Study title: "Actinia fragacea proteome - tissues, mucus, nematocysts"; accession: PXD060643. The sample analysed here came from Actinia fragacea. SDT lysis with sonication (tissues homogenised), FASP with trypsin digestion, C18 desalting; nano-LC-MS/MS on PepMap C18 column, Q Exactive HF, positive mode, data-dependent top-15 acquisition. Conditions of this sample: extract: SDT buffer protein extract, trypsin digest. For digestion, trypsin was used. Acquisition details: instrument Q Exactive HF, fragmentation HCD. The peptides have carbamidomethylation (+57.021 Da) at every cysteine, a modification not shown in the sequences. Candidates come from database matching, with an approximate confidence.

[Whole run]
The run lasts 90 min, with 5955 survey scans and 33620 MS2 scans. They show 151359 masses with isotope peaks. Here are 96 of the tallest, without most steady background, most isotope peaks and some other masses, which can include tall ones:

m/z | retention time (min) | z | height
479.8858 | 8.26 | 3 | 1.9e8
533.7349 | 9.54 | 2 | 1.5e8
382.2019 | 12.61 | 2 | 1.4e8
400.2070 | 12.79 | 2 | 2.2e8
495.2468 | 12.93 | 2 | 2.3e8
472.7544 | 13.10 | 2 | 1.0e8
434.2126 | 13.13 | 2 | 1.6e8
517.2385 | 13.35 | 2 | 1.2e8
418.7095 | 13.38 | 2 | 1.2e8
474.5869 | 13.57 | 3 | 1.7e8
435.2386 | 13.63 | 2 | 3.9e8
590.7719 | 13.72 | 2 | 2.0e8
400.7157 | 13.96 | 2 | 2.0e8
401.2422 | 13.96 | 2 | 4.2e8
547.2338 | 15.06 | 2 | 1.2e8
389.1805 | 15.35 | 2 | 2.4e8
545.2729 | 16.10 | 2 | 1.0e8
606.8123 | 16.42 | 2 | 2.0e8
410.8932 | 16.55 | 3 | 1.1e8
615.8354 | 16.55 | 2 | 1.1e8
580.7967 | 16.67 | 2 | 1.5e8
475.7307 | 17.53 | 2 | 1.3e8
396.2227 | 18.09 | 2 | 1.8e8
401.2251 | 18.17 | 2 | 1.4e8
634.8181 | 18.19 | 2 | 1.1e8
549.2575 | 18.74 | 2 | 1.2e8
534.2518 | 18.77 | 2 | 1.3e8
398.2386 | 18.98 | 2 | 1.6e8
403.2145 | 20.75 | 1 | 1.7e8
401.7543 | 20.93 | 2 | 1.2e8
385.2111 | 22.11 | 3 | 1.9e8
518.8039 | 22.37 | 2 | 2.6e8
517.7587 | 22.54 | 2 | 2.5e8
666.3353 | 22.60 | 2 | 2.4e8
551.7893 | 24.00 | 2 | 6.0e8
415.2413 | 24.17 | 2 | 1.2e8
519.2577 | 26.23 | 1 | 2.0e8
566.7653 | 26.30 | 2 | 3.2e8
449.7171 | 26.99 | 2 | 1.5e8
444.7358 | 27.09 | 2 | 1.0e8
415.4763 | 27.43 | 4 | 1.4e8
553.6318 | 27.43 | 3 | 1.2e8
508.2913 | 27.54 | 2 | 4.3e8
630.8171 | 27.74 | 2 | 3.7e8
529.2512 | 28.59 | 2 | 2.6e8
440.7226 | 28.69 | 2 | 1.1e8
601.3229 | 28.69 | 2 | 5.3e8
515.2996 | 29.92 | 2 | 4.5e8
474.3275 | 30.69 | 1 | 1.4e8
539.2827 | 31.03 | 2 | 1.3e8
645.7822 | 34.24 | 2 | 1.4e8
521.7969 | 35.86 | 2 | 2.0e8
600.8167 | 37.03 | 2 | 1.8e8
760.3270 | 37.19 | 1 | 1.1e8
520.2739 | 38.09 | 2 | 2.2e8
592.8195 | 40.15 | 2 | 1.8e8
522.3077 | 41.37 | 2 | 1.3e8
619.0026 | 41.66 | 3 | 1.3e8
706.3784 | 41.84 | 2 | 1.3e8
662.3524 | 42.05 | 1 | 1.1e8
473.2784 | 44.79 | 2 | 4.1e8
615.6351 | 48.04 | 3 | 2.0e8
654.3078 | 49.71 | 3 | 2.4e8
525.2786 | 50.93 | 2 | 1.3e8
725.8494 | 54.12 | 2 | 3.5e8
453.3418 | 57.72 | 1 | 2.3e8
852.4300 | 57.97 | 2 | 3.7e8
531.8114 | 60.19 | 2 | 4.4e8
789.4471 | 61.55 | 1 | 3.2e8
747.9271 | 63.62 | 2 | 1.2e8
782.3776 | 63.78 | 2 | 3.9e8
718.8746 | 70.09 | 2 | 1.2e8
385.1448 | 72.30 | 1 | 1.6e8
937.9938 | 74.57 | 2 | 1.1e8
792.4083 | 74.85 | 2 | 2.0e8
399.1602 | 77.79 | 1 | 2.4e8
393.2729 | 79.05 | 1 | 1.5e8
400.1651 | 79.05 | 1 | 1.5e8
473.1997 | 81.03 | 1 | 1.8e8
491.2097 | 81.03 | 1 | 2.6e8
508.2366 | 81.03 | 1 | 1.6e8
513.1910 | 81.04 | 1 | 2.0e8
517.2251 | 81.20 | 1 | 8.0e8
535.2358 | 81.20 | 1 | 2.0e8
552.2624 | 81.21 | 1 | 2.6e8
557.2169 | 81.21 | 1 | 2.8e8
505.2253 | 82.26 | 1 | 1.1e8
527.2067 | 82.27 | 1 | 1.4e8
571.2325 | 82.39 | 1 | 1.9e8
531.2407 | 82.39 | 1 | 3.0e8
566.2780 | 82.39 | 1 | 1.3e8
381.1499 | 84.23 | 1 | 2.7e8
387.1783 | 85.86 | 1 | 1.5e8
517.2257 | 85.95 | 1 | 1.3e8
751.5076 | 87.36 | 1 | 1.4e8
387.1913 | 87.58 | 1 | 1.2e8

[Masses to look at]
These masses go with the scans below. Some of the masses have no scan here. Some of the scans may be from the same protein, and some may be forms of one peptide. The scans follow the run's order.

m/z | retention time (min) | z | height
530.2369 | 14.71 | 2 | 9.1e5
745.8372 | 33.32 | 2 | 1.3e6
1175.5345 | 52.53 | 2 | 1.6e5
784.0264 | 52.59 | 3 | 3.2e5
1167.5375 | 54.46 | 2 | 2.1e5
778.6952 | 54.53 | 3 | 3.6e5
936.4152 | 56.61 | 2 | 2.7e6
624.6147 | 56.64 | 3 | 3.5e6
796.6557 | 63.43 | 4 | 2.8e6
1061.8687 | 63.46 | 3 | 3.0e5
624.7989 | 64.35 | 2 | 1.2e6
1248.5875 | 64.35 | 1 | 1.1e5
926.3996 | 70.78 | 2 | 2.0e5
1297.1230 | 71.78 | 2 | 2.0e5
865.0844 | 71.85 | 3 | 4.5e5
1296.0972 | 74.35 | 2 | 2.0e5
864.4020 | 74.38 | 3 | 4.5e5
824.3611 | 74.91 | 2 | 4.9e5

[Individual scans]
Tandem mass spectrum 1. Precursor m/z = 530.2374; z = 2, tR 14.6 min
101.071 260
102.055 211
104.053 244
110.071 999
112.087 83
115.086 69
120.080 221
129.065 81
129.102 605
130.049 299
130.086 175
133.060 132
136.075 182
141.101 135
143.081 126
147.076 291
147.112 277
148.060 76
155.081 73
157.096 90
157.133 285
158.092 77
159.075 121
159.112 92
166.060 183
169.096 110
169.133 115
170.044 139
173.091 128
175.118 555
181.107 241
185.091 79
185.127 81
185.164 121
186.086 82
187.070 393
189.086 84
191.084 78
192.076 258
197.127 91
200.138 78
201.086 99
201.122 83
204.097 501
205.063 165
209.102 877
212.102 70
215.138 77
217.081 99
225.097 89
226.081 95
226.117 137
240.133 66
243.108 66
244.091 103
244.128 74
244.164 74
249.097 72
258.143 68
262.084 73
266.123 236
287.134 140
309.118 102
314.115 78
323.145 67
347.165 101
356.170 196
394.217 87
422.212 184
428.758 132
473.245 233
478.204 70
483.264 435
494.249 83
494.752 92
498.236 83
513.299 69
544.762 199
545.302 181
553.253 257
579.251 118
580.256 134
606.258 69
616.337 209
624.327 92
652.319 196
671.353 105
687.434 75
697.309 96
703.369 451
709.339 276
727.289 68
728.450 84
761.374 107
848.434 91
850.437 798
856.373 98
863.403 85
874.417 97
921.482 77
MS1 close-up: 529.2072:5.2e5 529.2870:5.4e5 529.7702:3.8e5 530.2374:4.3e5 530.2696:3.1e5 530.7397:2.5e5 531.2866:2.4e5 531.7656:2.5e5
Fragment matches: 147.076 (y1) | 204.097 (y2) | 266.123 (b2) | 323.145 (b3) | 422.212 (b4) | 553.253 (b5) | 652.319 (b6) | 709.339 (b7) | 856.373 (b8) | 129.065 (y1-H2O) | 130.049 (y1-NH3) | 186.086 (y2-H2O) | 187.070 (y2-NH3) | 287.134 (y3-CH4SO) | 249.097 (b2-NH3) | 394.217 (a4) | 624.327 (a6) | 498.236 (precursor-CH4SO++) | 262.084 (internal GM[Oxidation]G) | 101.071 (imm Q) | 104.053 (imm M) | 110.071 (imm H)
Call: HQGVMVGM[Oxidation]GQ, probability 99%
Source protein: Actin, cytoplasmic-like (LOC116305986, A0A6P8IXP3, Actinia tenebrosa)

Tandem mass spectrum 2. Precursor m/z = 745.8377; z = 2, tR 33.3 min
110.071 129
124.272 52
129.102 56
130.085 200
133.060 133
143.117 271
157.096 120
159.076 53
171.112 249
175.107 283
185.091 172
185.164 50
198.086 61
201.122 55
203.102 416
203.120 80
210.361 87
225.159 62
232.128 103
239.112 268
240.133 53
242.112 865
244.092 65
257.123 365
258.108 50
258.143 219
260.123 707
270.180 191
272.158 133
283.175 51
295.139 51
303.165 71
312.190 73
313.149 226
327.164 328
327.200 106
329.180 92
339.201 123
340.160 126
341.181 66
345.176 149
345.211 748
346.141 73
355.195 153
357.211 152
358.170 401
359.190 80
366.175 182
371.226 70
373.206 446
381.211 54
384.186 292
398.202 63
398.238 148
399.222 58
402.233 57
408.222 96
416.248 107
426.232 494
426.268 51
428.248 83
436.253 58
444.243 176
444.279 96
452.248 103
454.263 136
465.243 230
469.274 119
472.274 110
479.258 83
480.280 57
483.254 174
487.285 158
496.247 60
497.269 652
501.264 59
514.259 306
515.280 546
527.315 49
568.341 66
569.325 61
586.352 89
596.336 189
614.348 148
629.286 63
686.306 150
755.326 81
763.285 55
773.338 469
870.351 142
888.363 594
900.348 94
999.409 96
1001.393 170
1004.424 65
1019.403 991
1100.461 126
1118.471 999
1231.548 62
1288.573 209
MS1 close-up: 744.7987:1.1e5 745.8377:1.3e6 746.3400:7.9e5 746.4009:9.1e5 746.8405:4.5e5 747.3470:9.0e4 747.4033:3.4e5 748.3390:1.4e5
Fragment matches: 257.123 (y2) | 358.170 (y3) | 514.259 (y5) | 629.286 (y6) | 686.306 (y7) | 773.338 (y8) | 888.363 (y9) | 1019.403 (y10) | 1118.471 (y11) | 1231.548 (y12) | 1288.573 (y13) | 203.102 (b2) | 260.123 (b3) | 373.206 (b4) | 472.274 (b5) | 239.112 (y2-H2O) | 340.160 (y3-H2O) | 496.247 (y5-H2O) | 755.326 (y8-H2O) | 870.351 (y9-H2O) | 1001.393 (y10-H2O) | 1100.461 (y11-H2O) | 185.091 (b2-H2O) | 242.112 (b3-H2O) | 355.195 (b4-H2O) | 454.263 (b5-H2O) | 175.107 (a2) | 232.128 (a3) | 345.211 (a4) | 444.279 (a5) | 129.102 (internal GV-CO) | 143.117 (internal GI-CO) | 157.096 (internal GV) | 159.076 (internal TG) | 171.112 (internal GI) | 201.122 (internal VT) | 240.133 (internal GVT-H2O) | 258.143 (internal GVT) | 270.180 (internal GIV) | 272.158 (internal TGI) | 346.141 (internal VMD) | 371.226 (internal TGIV) | 110.071 (imm H)
Call: TTGIVMDSGDGVTHT, probability 99%
Source protein: Actin, cytoplasmic-like (LOC116305986, A0A6P8IXP3, Actinia tenebrosa)

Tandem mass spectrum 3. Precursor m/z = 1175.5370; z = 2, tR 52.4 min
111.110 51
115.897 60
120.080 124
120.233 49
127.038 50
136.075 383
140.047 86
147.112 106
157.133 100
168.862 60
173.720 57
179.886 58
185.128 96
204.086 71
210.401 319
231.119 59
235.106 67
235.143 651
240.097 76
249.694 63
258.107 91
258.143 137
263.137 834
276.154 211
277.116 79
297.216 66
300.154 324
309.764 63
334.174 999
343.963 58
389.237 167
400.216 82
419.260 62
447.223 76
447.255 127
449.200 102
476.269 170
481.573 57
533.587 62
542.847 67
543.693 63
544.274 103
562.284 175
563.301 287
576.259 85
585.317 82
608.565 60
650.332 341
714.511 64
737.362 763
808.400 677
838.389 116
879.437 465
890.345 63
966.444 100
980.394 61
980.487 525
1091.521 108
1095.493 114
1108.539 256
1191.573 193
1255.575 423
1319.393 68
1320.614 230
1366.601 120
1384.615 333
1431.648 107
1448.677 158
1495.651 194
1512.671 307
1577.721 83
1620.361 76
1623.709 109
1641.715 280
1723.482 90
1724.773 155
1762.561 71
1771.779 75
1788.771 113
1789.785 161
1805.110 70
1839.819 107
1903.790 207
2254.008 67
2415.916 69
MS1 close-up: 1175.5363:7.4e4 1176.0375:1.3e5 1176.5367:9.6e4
Fragment matches: 147.112 (y1) | 276.154 (y2) | 389.237 (y3) | 476.269 (y4) | 563.301 (y5) | 650.332 (y6) | 737.362 (y7) | 808.400 (y8) | 879.437 (y9) | 980.487 (y10) | 1108.539 (y11) | 1255.575 (y12) | 1384.615 (y13) | 1512.671 (y14) | 1641.715 (y15) | 1788.771 (y16) | 263.137 (b2) | 334.174 (b3) | 447.255 (b4) | 562.284 (b5) | 838.389 (b7) | 966.444 (b8) | 1095.493 (b9) | 258.143 (y2-H2O) | 1091.521 (y11-NH3) | 1191.573 (y12-CH4SO) | 1320.614 (y13-CH4SO) | 1366.601 (y13-H2O) | 1448.677 (y14-CH4SO) | 1495.651 (y14-NH3) | 1577.721 (y15-CH4SO) | 1623.709 (y15-H2O) | 1839.819 (y17-CH4SO) | 544.274 (b5-H2O) | 235.143 (a2) | 419.260 (a4) | 157.133 (internal AL-CO) | 185.128 (internal AL) | 240.097 (internal EQ-H2O) | 258.107 (internal EQ) | 277.116 (internal FE) | 300.154 (internal ALD) | 447.223 (internal ALDF) | 120.080 (imm F) | 136.075 (imm Y) | 1789.785 (y16 isotope)
Call: YVALDFEQEM[Oxidation]QTAASSSSLEK, probability 99%
Source protein: Actin, cytoplasmic-like (LOC116305986, A0A6P8IXP3, Actinia tenebrosa)

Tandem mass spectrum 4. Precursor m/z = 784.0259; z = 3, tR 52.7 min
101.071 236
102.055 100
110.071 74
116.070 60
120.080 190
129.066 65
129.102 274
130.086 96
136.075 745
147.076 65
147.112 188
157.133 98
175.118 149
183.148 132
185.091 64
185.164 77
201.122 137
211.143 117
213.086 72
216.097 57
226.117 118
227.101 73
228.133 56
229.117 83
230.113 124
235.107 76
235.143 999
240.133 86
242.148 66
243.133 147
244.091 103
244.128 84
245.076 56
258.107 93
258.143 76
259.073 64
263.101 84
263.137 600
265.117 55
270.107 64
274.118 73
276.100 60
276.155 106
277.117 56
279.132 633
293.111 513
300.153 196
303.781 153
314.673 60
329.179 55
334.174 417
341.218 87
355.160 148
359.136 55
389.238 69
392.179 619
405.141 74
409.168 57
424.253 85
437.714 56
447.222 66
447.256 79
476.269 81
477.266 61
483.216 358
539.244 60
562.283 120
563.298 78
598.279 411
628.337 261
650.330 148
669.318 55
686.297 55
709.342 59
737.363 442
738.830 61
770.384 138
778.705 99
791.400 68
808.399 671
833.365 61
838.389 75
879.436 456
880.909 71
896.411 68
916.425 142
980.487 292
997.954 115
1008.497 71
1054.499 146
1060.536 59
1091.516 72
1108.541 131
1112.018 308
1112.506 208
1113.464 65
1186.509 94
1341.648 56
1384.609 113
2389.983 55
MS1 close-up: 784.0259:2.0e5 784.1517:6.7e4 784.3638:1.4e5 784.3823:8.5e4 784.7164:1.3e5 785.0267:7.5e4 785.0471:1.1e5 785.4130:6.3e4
Same neutral mass as scan 3, at another charge and at about the same time. Shared peaks include that scan's y5, y6, y7, y8, y9, y10, y11 and y13.
Fragment matches: 147.112 (y1) | 276.155 (y2) | 389.238 (y3) | 476.269 (y4) | 563.298 (y5) | 650.330 (y6) | 737.363 (y7) | 808.399 (y8) | 879.436 (y9) | 980.487 (y10) | 1108.541 (y11) | 1384.609 (y13) | 263.137 (b2) | 334.174 (b3) | 447.256 (b4) | 562.283 (b5) | 709.342 (b6) | 838.389 (b7) | 129.102 (y1-H2O) | 130.086 (y1-NH3) | 258.143 (y2-H2O) | 1091.516 (y11-NH3) | 235.143 (a2) | 201.122 (internal SL) | 226.117 (internal TAA-H2O) | 229.117 (internal LD) | 230.113 (internal QT) | 235.107 (internal DF-CO) | 243.133 (internal LE) | 244.128 (internal TAA) | 258.107 (internal EQ) | 263.101 (internal DF) | 276.100 (internal M[Oxidation]Q) | 277.117 (internal FE) | 300.153 (internal ALD) | 405.141 (internal QEM[Oxidation]) | 447.222 (internal ALDF) | 101.071 (imm Q) | 102.055 (imm E) | 120.080 (imm F) | 136.075 (imm Y)
Call: YVALDFEQEM[Oxidation]QTAASSSSLEK, probability 99%
Source protein: Actin, cytoplasmic-like (LOC116305986, A0A6P8IXP3, Actinia tenebrosa)

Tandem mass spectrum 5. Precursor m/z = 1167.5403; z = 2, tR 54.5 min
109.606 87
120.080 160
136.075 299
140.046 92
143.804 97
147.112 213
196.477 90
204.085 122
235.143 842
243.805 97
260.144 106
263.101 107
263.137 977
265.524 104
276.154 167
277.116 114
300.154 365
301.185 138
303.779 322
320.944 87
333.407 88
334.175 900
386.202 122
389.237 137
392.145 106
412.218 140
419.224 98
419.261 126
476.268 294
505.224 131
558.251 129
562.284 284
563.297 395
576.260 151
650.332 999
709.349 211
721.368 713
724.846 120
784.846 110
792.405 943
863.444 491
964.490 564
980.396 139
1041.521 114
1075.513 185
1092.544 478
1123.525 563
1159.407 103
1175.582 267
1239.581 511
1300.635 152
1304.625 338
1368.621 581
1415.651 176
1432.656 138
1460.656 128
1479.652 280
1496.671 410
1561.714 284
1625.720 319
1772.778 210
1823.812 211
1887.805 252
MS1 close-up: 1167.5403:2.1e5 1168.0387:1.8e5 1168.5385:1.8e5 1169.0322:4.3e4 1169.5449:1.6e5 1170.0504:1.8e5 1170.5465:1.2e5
Fragment matches: 147.112 (y1) | 276.154 (y2) | 389.237 (y3) | 476.268 (y4) | 563.297 (y5) | 650.332 (y6) | 721.368 (y7) | 792.405 (y8) | 863.444 (y9) | 964.490 (y10) | 1092.544 (y11) | 1239.581 (y12) | 1368.621 (y13) | 1496.671 (y14) | 1625.720 (y15) | 1772.778 (y16) | 1887.805 (y17) | 263.137 (b2) | 334.175 (b3) | 562.284 (b5) | 709.349 (b6) | 1075.513 (y11-NH3) | 1175.582 (y12-CH4SO) | 1304.625 (y13-CH4SO) | 1479.652 (y14-NH3) | 1561.714 (y15-CH4SO) | 1823.812 (y17-CH4SO) | 235.143 (a2) | 263.101 (internal DF) | 277.116 (internal FE) | 300.154 (internal ALD) | 392.145 (internal DFE) | 505.224 (internal LDFE) | 120.080 (imm F) | 136.075 (imm Y)
Call: YVALDFEQEM[Oxidation]QTAAASSSLEK, probability 99%
Source protein: a variant or close relative of Actin, cytoplasmic-like (LOC116305986, A0A6P8IXP3, Actinia tenebrosa)

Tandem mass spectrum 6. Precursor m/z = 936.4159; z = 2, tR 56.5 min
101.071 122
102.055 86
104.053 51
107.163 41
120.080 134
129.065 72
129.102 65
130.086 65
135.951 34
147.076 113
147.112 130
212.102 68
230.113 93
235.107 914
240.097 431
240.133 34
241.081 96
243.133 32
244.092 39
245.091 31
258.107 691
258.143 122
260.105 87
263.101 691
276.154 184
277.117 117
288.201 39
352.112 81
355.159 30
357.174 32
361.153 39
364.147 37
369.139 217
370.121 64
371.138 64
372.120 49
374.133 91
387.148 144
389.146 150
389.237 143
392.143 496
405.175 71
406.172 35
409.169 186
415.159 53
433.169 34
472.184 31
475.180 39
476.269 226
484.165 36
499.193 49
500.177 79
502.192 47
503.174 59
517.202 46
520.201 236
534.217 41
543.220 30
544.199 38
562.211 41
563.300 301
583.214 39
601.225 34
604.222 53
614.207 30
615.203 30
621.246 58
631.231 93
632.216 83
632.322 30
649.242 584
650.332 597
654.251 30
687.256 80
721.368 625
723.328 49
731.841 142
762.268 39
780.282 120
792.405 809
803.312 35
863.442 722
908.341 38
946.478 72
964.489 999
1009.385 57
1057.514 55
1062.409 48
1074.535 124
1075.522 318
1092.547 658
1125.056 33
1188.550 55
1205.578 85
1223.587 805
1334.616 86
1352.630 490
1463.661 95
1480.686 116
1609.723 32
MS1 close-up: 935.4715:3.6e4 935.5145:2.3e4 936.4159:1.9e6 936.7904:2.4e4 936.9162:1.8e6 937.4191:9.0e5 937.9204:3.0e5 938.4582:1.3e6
Compared with scan 5, the neutral mass is about 462.25 Da lighter. The peaks in common include that scan's y4, y5, y6, y7, y8, y9, y10 and y11.
Fragment matches: 147.112 (y1) | 276.154 (y2) | 389.237 (y3) | 476.269 (y4) | 563.300 (y5) | 650.332 (y6) | 721.368 (y7) | 792.405 (y8) | 863.442 (y9) | 964.489 (y10) | 1092.547 (y11) | 1223.587 (y12) | 1352.630 (y13) | 1480.686 (y14) | 1609.723 (y15) | 263.101 (b2) | 392.143 (b3) | 520.201 (b4) | 649.242 (b5) | 780.282 (b6) | 908.341 (b7) | 1009.385 (b8) | 129.102 (y1-H2O) | 130.086 (y1-NH3) | 258.143 (y2-H2O) | 632.322 (y6-H2O) | 946.478 (y10-H2O) | 1074.535 (y11-H2O) | 1075.522 (y11-NH3) | 1205.578 (y12-H2O) | 1334.616 (y13-H2O) | 1463.661 (y14-NH3) | 731.841 (y14-H2O++) | 245.091 (b2-H2O) | 374.133 (b3-H2O) | 502.192 (b4-H2O) | 503.174 (b4-NH3) | 631.231 (b5-H2O) | 632.216 (b5-NH3) | 762.268 (b6-H2O) | 1062.409 (b9-H2O) | 235.107 (a2) | 364.147 (a3) | 621.246 (a5) | 212.102 (internal QT-H2O) | 230.113 (internal QT) | 240.097 (internal EQ-H2O) | 243.133 (internal LE) | 258.107 (internal EQ) | 260.105 (internal MQ) | 277.117 (internal FE) | 361.153 (internal MQT) | 369.139 (internal EQE-H2O) | 371.138 (internal QEM-H2O) | 387.148 (internal EQE) | 389.146 (internal QEM) | 405.175 (internal FEQ) | 517.202 (internal QEMQ) | 534.217 (internal FEQE) | 101.071 (imm Q) | 102.055 (imm E) | 104.053 (imm M) | 120.080 (imm F)
Call: DFEQEMQTAAASSSLEK, probability 99%
Source protein: a variant or close relative of Actin, cytoplasmic-like (LOC116305986, A0A6P8IXP3, Actinia tenebrosa)

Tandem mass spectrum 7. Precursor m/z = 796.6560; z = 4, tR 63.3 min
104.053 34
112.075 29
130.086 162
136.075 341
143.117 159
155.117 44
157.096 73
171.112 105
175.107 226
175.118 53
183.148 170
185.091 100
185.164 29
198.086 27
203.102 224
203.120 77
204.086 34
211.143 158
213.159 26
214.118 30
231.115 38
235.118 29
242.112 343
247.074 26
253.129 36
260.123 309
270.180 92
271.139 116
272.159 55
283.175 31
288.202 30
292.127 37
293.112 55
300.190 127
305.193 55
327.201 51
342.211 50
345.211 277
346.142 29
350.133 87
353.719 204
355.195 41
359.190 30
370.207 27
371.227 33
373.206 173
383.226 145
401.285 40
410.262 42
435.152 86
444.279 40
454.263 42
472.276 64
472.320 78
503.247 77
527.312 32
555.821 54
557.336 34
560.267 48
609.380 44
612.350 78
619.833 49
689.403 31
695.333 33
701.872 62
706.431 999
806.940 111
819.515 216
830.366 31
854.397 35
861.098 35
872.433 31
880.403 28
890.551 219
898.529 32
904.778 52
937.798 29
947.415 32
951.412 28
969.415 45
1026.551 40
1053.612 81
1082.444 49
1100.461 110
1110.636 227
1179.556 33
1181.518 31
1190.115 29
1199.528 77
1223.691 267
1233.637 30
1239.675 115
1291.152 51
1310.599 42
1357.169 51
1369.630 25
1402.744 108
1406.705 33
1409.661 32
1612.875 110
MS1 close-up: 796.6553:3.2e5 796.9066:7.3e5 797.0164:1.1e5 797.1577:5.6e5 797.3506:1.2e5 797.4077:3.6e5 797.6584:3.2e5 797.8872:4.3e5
Compared with scan 2, this peptide measures about 1692.93 Da heavier. Shared peaks include that scan's b2, b3, b4 and b5.
Fragment matches: 175.118 (y1) | 288.202 (y2) | 401.285 (y3) | 472.320 (y4) | 609.380 (y5) | 305.193 (y5++) | 706.431 (y6) | 353.719 (y6++) | 819.515 (y7) | 410.262 (y7++) | 890.551 (y8) | 1053.612 (y9) | 527.312 (y9++) | 1110.636 (y10) | 555.821 (y10++) | 1239.675 (y11) | 1402.744 (y12) | 701.872 (y12++) | 1612.875 (y14) | 806.940 (y14++) | 1190.115 (y22++) | 1233.637 (y23++) | 1291.152 (y24++) | 861.098 (y24+++) | 937.798 (y26+++) | 203.102 (b2) | 260.123 (b3) | 373.206 (b4) | 472.276 (b5) | 689.403 (y6-NH3) | 185.091 (b2-H2O) | 242.112 (b3-H2O) | 355.195 (b4-H2O) | 454.263 (b5-H2O) | 175.107 (a2) | 345.211 (a4) | 444.279 (a5) | 143.117 (internal GI-CO) | 157.096 (internal GV) | 171.112 (internal GI) | 183.148 (internal PI-CO) | 185.164 (internal IV-CO) | 203.120 (internal VM-CO) | 211.143 (internal PI) | 213.159 (internal IV) | 231.115 (internal VM) | 235.118 (internal PH) | 247.074 (internal MD) | 270.180 (internal GIV) | 272.159 (internal TGI) | 292.127 (internal GYA) | 293.112 (internal YE) | 346.142 (internal VMD) | 350.133 (internal YEG) | 371.227 (internal TGIV) | 503.247 (internal PIYE) | 560.267 (internal PIYEG) | 104.053 (imm M) | 136.075 (imm Y)
Call: TTGIVMDSGDGVTHTVPIYEGYALPHAILR, probability 99%
Source protein: Actin, cytoplasmic-like (LOC116305986, A0A6P8IXP3, Actinia tenebrosa)

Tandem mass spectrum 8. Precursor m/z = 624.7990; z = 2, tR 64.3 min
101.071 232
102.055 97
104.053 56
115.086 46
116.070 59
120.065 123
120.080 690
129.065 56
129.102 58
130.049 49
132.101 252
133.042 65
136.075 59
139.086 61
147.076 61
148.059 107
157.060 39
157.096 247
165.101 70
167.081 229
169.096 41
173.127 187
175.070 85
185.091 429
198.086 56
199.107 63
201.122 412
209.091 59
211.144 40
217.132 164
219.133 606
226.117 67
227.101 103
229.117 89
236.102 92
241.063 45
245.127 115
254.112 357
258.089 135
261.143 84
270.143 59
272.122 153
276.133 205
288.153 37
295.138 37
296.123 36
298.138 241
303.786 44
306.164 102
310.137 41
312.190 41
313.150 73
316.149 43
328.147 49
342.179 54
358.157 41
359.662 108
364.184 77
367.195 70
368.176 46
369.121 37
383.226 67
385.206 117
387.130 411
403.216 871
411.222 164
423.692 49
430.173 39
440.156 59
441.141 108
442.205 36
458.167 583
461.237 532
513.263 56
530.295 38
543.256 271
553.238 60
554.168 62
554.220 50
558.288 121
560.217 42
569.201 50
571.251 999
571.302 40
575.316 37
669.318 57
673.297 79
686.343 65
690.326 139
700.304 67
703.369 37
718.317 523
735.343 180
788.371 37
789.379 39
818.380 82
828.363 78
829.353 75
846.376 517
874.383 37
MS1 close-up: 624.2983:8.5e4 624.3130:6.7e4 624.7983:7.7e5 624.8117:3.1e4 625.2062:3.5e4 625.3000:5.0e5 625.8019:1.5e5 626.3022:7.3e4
Fragment matches: 132.101 (y1) | 219.133 (y2) | 306.164 (y3) | 403.216 (y4) | 258.089 (b2) | 387.130 (b3) | 458.167 (b4) | 571.251 (b5) | 718.317 (b6) | 846.376 (b7) | 201.122 (y2-H2O) | 288.153 (y3-H2O) | 385.206 (y4-H2O) | 513.263 (y5-H2O) | 369.121 (b3-H2O) | 440.156 (b4-H2O) | 553.238 (b5-H2O) | 700.304 (b6-H2O) | 828.363 (b7-H2O) | 829.353 (b7-NH3) | 133.042 (a1) | 430.173 (a4) | 543.256 (a5) | 690.326 (a6) | 818.380 (a7) | 147.076 (internal SS-CO) | 157.060 (internal SS-H2O) | 157.096 (internal PS-CO) | 167.081 (internal PS-H2O) | 175.070 (internal SS) | 185.091 (internal PS) | 199.107 (internal PE-CO) | 209.091 (internal PE-H2O) | 226.117 (internal QP) | 227.101 (internal PE) | 254.112 (internal PSS-H2O) | 272.122 (internal PSS) | 276.133 (internal FQ) | 295.138 (internal QPS-H2O) | 298.138 (internal PEA) | 313.150 (internal QPS) | 411.222 (internal PEAL) | 461.237 (internal EALF) | 558.288 (internal PEALF) | 686.343 (internal PEALFQ) | 101.071 (imm Q) | 102.055 (imm E) | 120.080 (imm F)
Call: CPEALFQPSSL, probability 99%
Source protein: a variant or close relative of Actin, cytoplasmic-like (LOC116305986, A0A6P8IXP3, Actinia tenebrosa)

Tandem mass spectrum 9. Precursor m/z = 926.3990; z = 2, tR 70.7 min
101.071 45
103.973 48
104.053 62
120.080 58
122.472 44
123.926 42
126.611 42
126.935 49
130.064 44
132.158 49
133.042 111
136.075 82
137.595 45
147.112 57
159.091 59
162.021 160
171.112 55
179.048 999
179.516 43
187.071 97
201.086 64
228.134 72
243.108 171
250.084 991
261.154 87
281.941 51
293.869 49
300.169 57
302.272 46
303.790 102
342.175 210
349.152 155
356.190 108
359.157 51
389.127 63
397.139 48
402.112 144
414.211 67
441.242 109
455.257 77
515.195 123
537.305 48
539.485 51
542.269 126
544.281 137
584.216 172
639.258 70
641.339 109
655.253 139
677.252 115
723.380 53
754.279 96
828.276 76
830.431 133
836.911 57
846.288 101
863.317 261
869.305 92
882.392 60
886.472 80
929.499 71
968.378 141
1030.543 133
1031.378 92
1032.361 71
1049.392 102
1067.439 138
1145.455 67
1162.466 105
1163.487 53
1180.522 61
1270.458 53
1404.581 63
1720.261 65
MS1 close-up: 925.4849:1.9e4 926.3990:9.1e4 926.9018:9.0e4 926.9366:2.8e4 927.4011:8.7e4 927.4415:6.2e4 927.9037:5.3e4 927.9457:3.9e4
Fragment matches: 147.112 (y1) | 639.258 (y6) | 754.279 (y7) | 869.305 (y8) | 968.378 (y9) | 1067.439 (y10) | 1180.522 (y11) | 187.071 (b2) | 1163.487 (y11-NH3) | 104.053 (imm M) | 133.042 (imm C(cam))
Call: ADEDVAALVVDN[Deamidated]GSGMCK, probability 90%
Source protein: a variant or close relative of Actin, cytoplasmic-like (LOC116305986, A0A6P8IXP3, Actinia tenebrosa)

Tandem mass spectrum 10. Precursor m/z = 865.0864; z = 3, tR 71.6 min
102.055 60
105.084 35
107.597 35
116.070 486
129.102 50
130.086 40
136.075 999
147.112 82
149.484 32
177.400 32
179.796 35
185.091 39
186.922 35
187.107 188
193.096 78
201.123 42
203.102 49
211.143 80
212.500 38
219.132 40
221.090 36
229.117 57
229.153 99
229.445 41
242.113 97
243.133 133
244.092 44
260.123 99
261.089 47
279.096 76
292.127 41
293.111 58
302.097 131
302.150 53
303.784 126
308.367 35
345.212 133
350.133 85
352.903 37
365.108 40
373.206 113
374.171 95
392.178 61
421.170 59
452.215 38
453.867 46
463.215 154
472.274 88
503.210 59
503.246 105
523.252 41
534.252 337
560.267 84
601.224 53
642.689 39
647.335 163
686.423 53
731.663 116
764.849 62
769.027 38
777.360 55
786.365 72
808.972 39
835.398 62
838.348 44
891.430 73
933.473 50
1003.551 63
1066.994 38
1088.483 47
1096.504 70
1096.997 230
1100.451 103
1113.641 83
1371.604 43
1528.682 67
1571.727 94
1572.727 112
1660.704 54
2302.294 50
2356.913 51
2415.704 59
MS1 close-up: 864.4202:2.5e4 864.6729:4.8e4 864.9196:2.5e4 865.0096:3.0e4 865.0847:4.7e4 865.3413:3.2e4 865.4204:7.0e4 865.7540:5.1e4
Compared with scan 7, the neutral mass is about 590.36 Da lighter. Recurring here: that scan's b2, b3, b4 and b5. Moved by the same mass: scan 7's y6 to 116.070 (y1 here), y7 to 229.153 (y2 here).
Fragment matches: 116.070 (y1) | 229.153 (y2) | 203.102 (b2) | 260.123 (b3) | 373.206 (b4) | 472.274 (b5) | 1371.604 (b14) | 1571.727 (b16) | 786.365 (b16++) | 891.430 (b18++) | 211.143 (y2-H2O) | 185.091 (b2-H2O) | 242.113 (b3-H2O) | 777.360 (b16-H2O++) | 345.212 (a4) | 292.127 (internal GYA) | 350.133 (internal YEG) | 421.170 (internal EGYA) | 463.215 (internal IYEG) | 503.246 (internal PIYE) | 560.267 (internal PIYEG) | 102.055 (imm E) | 136.075 (imm Y) | 1572.727 (b16 isotope)
Call: TTGIVMDSGDGVTHTVPIYEGYALP, probability 90%
Source protein: Actin, cytoplasmic-like (LOC116305986, A0A6P8IXP3, Actinia tenebrosa)

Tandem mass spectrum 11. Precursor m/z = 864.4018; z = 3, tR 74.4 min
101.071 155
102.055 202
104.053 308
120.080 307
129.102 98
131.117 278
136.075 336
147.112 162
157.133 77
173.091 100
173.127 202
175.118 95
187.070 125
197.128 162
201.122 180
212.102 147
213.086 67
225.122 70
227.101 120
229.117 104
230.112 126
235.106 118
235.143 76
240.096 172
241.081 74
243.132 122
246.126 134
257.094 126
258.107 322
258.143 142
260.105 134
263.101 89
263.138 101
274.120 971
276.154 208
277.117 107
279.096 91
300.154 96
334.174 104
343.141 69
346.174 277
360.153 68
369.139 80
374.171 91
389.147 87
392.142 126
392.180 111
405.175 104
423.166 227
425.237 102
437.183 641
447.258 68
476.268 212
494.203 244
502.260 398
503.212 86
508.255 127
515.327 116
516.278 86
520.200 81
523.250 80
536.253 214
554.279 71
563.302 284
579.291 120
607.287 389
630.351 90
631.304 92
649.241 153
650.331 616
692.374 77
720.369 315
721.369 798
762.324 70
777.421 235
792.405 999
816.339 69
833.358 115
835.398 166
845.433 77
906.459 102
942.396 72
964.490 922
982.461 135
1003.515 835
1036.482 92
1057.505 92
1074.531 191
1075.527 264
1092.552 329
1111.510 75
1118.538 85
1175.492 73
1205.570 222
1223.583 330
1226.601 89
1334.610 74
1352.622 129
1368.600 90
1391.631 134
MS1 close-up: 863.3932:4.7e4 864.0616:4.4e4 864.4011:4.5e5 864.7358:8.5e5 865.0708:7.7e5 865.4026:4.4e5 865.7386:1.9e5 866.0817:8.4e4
Compared with scan 6, this peptide measures about 719.37 Da heavier. The peaks in common include that scan's y5, y6, y7, y8, y10, y11, y12 and y13. Moved by the same mass: that scan's b2 to 982.461 (b8 here), b3 to 1111.510 (b9 here), b5 to 1368.600 (b11 here).
Fragment matches: 147.112 (y1) | 276.154 (y2) | 476.268 (y4) | 563.302 (y5) | 650.331 (y6) | 721.369 (y7) | 792.405 (y8) | 964.490 (y10) | 1092.552 (y11) | 1223.583 (y12) | 1352.622 (y13) | 274.120 (b2) | 437.183 (b3) | 536.253 (b4) | 607.287 (b5) | 720.369 (b6) | 835.398 (b7) | 982.461 (b8) | 1111.510 (b9) | 1368.600 (b11) | 129.102 (y1-H2O) | 258.143 (y2-H2O) | 845.433 (y9-H2O) | 1074.531 (y11-H2O) | 1075.527 (y11-NH3) | 1205.570 (y12-H2O) | 1334.610 (y13-H2O) | 246.126 (a2) | 508.255 (a4) | 579.291 (a5) | 692.374 (a6) | 173.091 (internal TA) | 173.127 (internal SL-CO) | 201.122 (internal SL) | 212.102 (internal QT-H2O) | 225.122 (internal LE-H2O) | 229.117 (internal LD) | 230.112 (internal QT) | 235.106 (internal DF-CO) | 235.143 (internal YV-CO) | 240.096 (internal EQ-H2O) | 243.132 (internal LE) | 258.107 (internal EQ) | 260.105 (internal MQ) | 263.101 (internal DF) | 263.138 (internal YV) | 277.117 (internal FE) | 300.154 (internal ALD) | 334.174 (internal YVA) | 389.147 (internal QEM) | 392.142 (internal DFE) | 405.175 (internal FEQ) | 423.166 (internal CYV) | 447.258 (internal YVAL) | 494.203 (internal CYVA) | 520.200 (internal DFEQ) | 101.071 (imm Q) | 102.055 (imm E) | 104.053 (imm M) | 120.080 (imm F) | 136.075 (imm Y)
Call: LCYVALDFEQEMQTAAASSSLEK, probability 99%
Source protein: a variant or close relative of Actin, cytoplasmic-like (LOC116305986, A0A6P8IXP3, Actinia tenebrosa)

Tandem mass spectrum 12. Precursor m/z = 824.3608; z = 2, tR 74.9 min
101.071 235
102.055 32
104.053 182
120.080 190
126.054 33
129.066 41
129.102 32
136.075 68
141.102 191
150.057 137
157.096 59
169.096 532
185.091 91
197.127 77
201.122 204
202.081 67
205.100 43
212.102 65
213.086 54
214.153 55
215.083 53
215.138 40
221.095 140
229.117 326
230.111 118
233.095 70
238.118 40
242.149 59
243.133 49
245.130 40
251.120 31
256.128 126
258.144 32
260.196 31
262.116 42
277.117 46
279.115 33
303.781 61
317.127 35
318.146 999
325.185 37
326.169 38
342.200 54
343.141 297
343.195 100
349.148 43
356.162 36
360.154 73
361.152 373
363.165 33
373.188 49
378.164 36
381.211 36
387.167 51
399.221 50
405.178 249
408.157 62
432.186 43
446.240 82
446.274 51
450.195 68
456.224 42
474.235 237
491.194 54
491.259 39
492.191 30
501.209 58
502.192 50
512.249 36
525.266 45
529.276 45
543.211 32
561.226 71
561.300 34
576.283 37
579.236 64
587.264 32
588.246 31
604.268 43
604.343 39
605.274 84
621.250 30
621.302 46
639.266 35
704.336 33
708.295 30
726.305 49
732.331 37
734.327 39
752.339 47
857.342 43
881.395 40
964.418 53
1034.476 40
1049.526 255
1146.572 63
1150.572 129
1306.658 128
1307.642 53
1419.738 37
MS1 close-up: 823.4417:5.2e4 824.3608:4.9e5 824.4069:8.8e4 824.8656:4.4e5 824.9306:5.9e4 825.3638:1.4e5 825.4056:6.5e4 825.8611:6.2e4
Fragment matches: 150.057 (y1) | 221.095 (y2) | 318.146 (y3) | 405.178 (y4) | 233.095 (b2) | 361.152 (b3) | 474.235 (b4) | 605.274 (b5) | 752.339 (b6) | 387.167 (y4-H2O) | 501.209 (y5-H2O) | 502.192 (y5-NH3) | 215.083 (b2-H2O) | 343.141 (b3-H2O) | 456.224 (b4-H2O) | 587.264 (b5-H2O) | 588.246 (b5-NH3) | 734.327 (b6-H2O) | 964.418 (b8-H2O) | 205.100 (a2) | 446.240 (a4) | 238.118 (internal SPA-H2O) | 256.128 (internal SPA) | 325.185 (internal TQI-H2O) | 343.195 (internal TQI) | 349.148 (internal FNS) | 360.154 (internal FET-H2O) | 363.165 (internal TFN) | 373.188 (internal QIM) | 378.164 (internal FET) | 408.157 (internal MFE) | 450.195 (internal TFNS) | 101.071 (imm Q) | 102.055 (imm E) | 104.053 (imm M) | 120.080 (imm F)
Call: MTQIMFETFNSPAM, probability 99%
Source protein: Actin, cytoplasmic-like (LOC116305986, A0A6P8IXP3, Actinia tenebrosa)

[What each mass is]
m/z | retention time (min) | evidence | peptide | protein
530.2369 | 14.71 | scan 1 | HQGVMVGM[Oxidation]GQ | Actin, cytoplasmic-like (A0A6P8IXP3)
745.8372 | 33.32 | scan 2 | TTGIVMDSGDGVTHT | Actin, cytoplasmic-like (A0A6P8IXP3)
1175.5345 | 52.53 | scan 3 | YVALDFEQEM[Oxidation]QTAASSSSLEK | Actin, cytoplasmic-like (A0A6P8IXP3)
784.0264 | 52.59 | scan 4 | YVALDFEQEM[Oxidation]QTAASSSSLEK | Actin, cytoplasmic-like (A0A6P8IXP3)
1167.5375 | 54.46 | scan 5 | YVALDFEQEM[Oxidation]QTAAASSSLEK | a variant or close relative of Actin, cytoplasmic-like (A0A6P8IXP3)
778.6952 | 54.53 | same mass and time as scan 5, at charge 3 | YVALDFEQEM[Oxidation]QTAAASSSLEK | a variant or close relative of Actin, cytoplasmic-like (A0A6P8IXP3)
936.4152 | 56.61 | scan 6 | DFEQEMQTAAASSSLEK | a variant or close relative of Actin, cytoplasmic-like (A0A6P8IXP3)
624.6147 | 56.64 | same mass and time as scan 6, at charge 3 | DFEQEMQTAAASSSLEK | a variant or close relative of Actin, cytoplasmic-like (A0A6P8IXP3)
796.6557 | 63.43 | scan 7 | TTGIVMDSGDGVTHTVPIYEGYALPHAILR | Actin, cytoplasmic-like (A0A6P8IXP3)
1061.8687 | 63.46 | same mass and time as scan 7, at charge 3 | TTGIVMDSGDGVTHTVPIYEGYALPHAILR | Actin, cytoplasmic-like (A0A6P8IXP3)
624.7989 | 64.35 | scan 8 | CPEALFQPSSL | a variant or close relative of Actin, cytoplasmic-like (A0A6P8IXP3)
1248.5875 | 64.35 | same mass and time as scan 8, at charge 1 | CPEALFQPSSL | a variant or close relative of Actin, cytoplasmic-like (A0A6P8IXP3)
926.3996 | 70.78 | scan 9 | ADEDVAALVVDN[Deamidated]GSGMCK | a variant or close relative of Actin, cytoplasmic-like (A0A6P8IXP3)
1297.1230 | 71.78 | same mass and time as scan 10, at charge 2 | TTGIVMDSGDGVTHTVPIYEGYALP | Actin, cytoplasmic-like (A0A6P8IXP3)
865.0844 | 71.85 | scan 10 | TTGIVMDSGDGVTHTVPIYEGYALP | Actin, cytoplasmic-like (A0A6P8IXP3)
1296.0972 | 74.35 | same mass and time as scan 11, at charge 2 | LCYVALDFEQEMQTAAASSSLEK | a variant or close relative of Actin, cytoplasmic-like (A0A6P8IXP3)
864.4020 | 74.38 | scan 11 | LCYVALDFEQEMQTAAASSSLEK | a variant or close relative of Actin, cytoplasmic-like (A0A6P8IXP3)
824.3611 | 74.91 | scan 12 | MTQIMFETFNSPAM | Actin, cytoplasmic-like (A0A6P8IXP3)

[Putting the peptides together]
- Scans 1, 2, 3, 4, 5, 6, 7, 8, 9, 10, 11 and 12: 11 peptides of Actin, cytoplasmic-like (LOC116305986, A0A6P8IXP3, Actinia tenebrosa) or of its close relatives.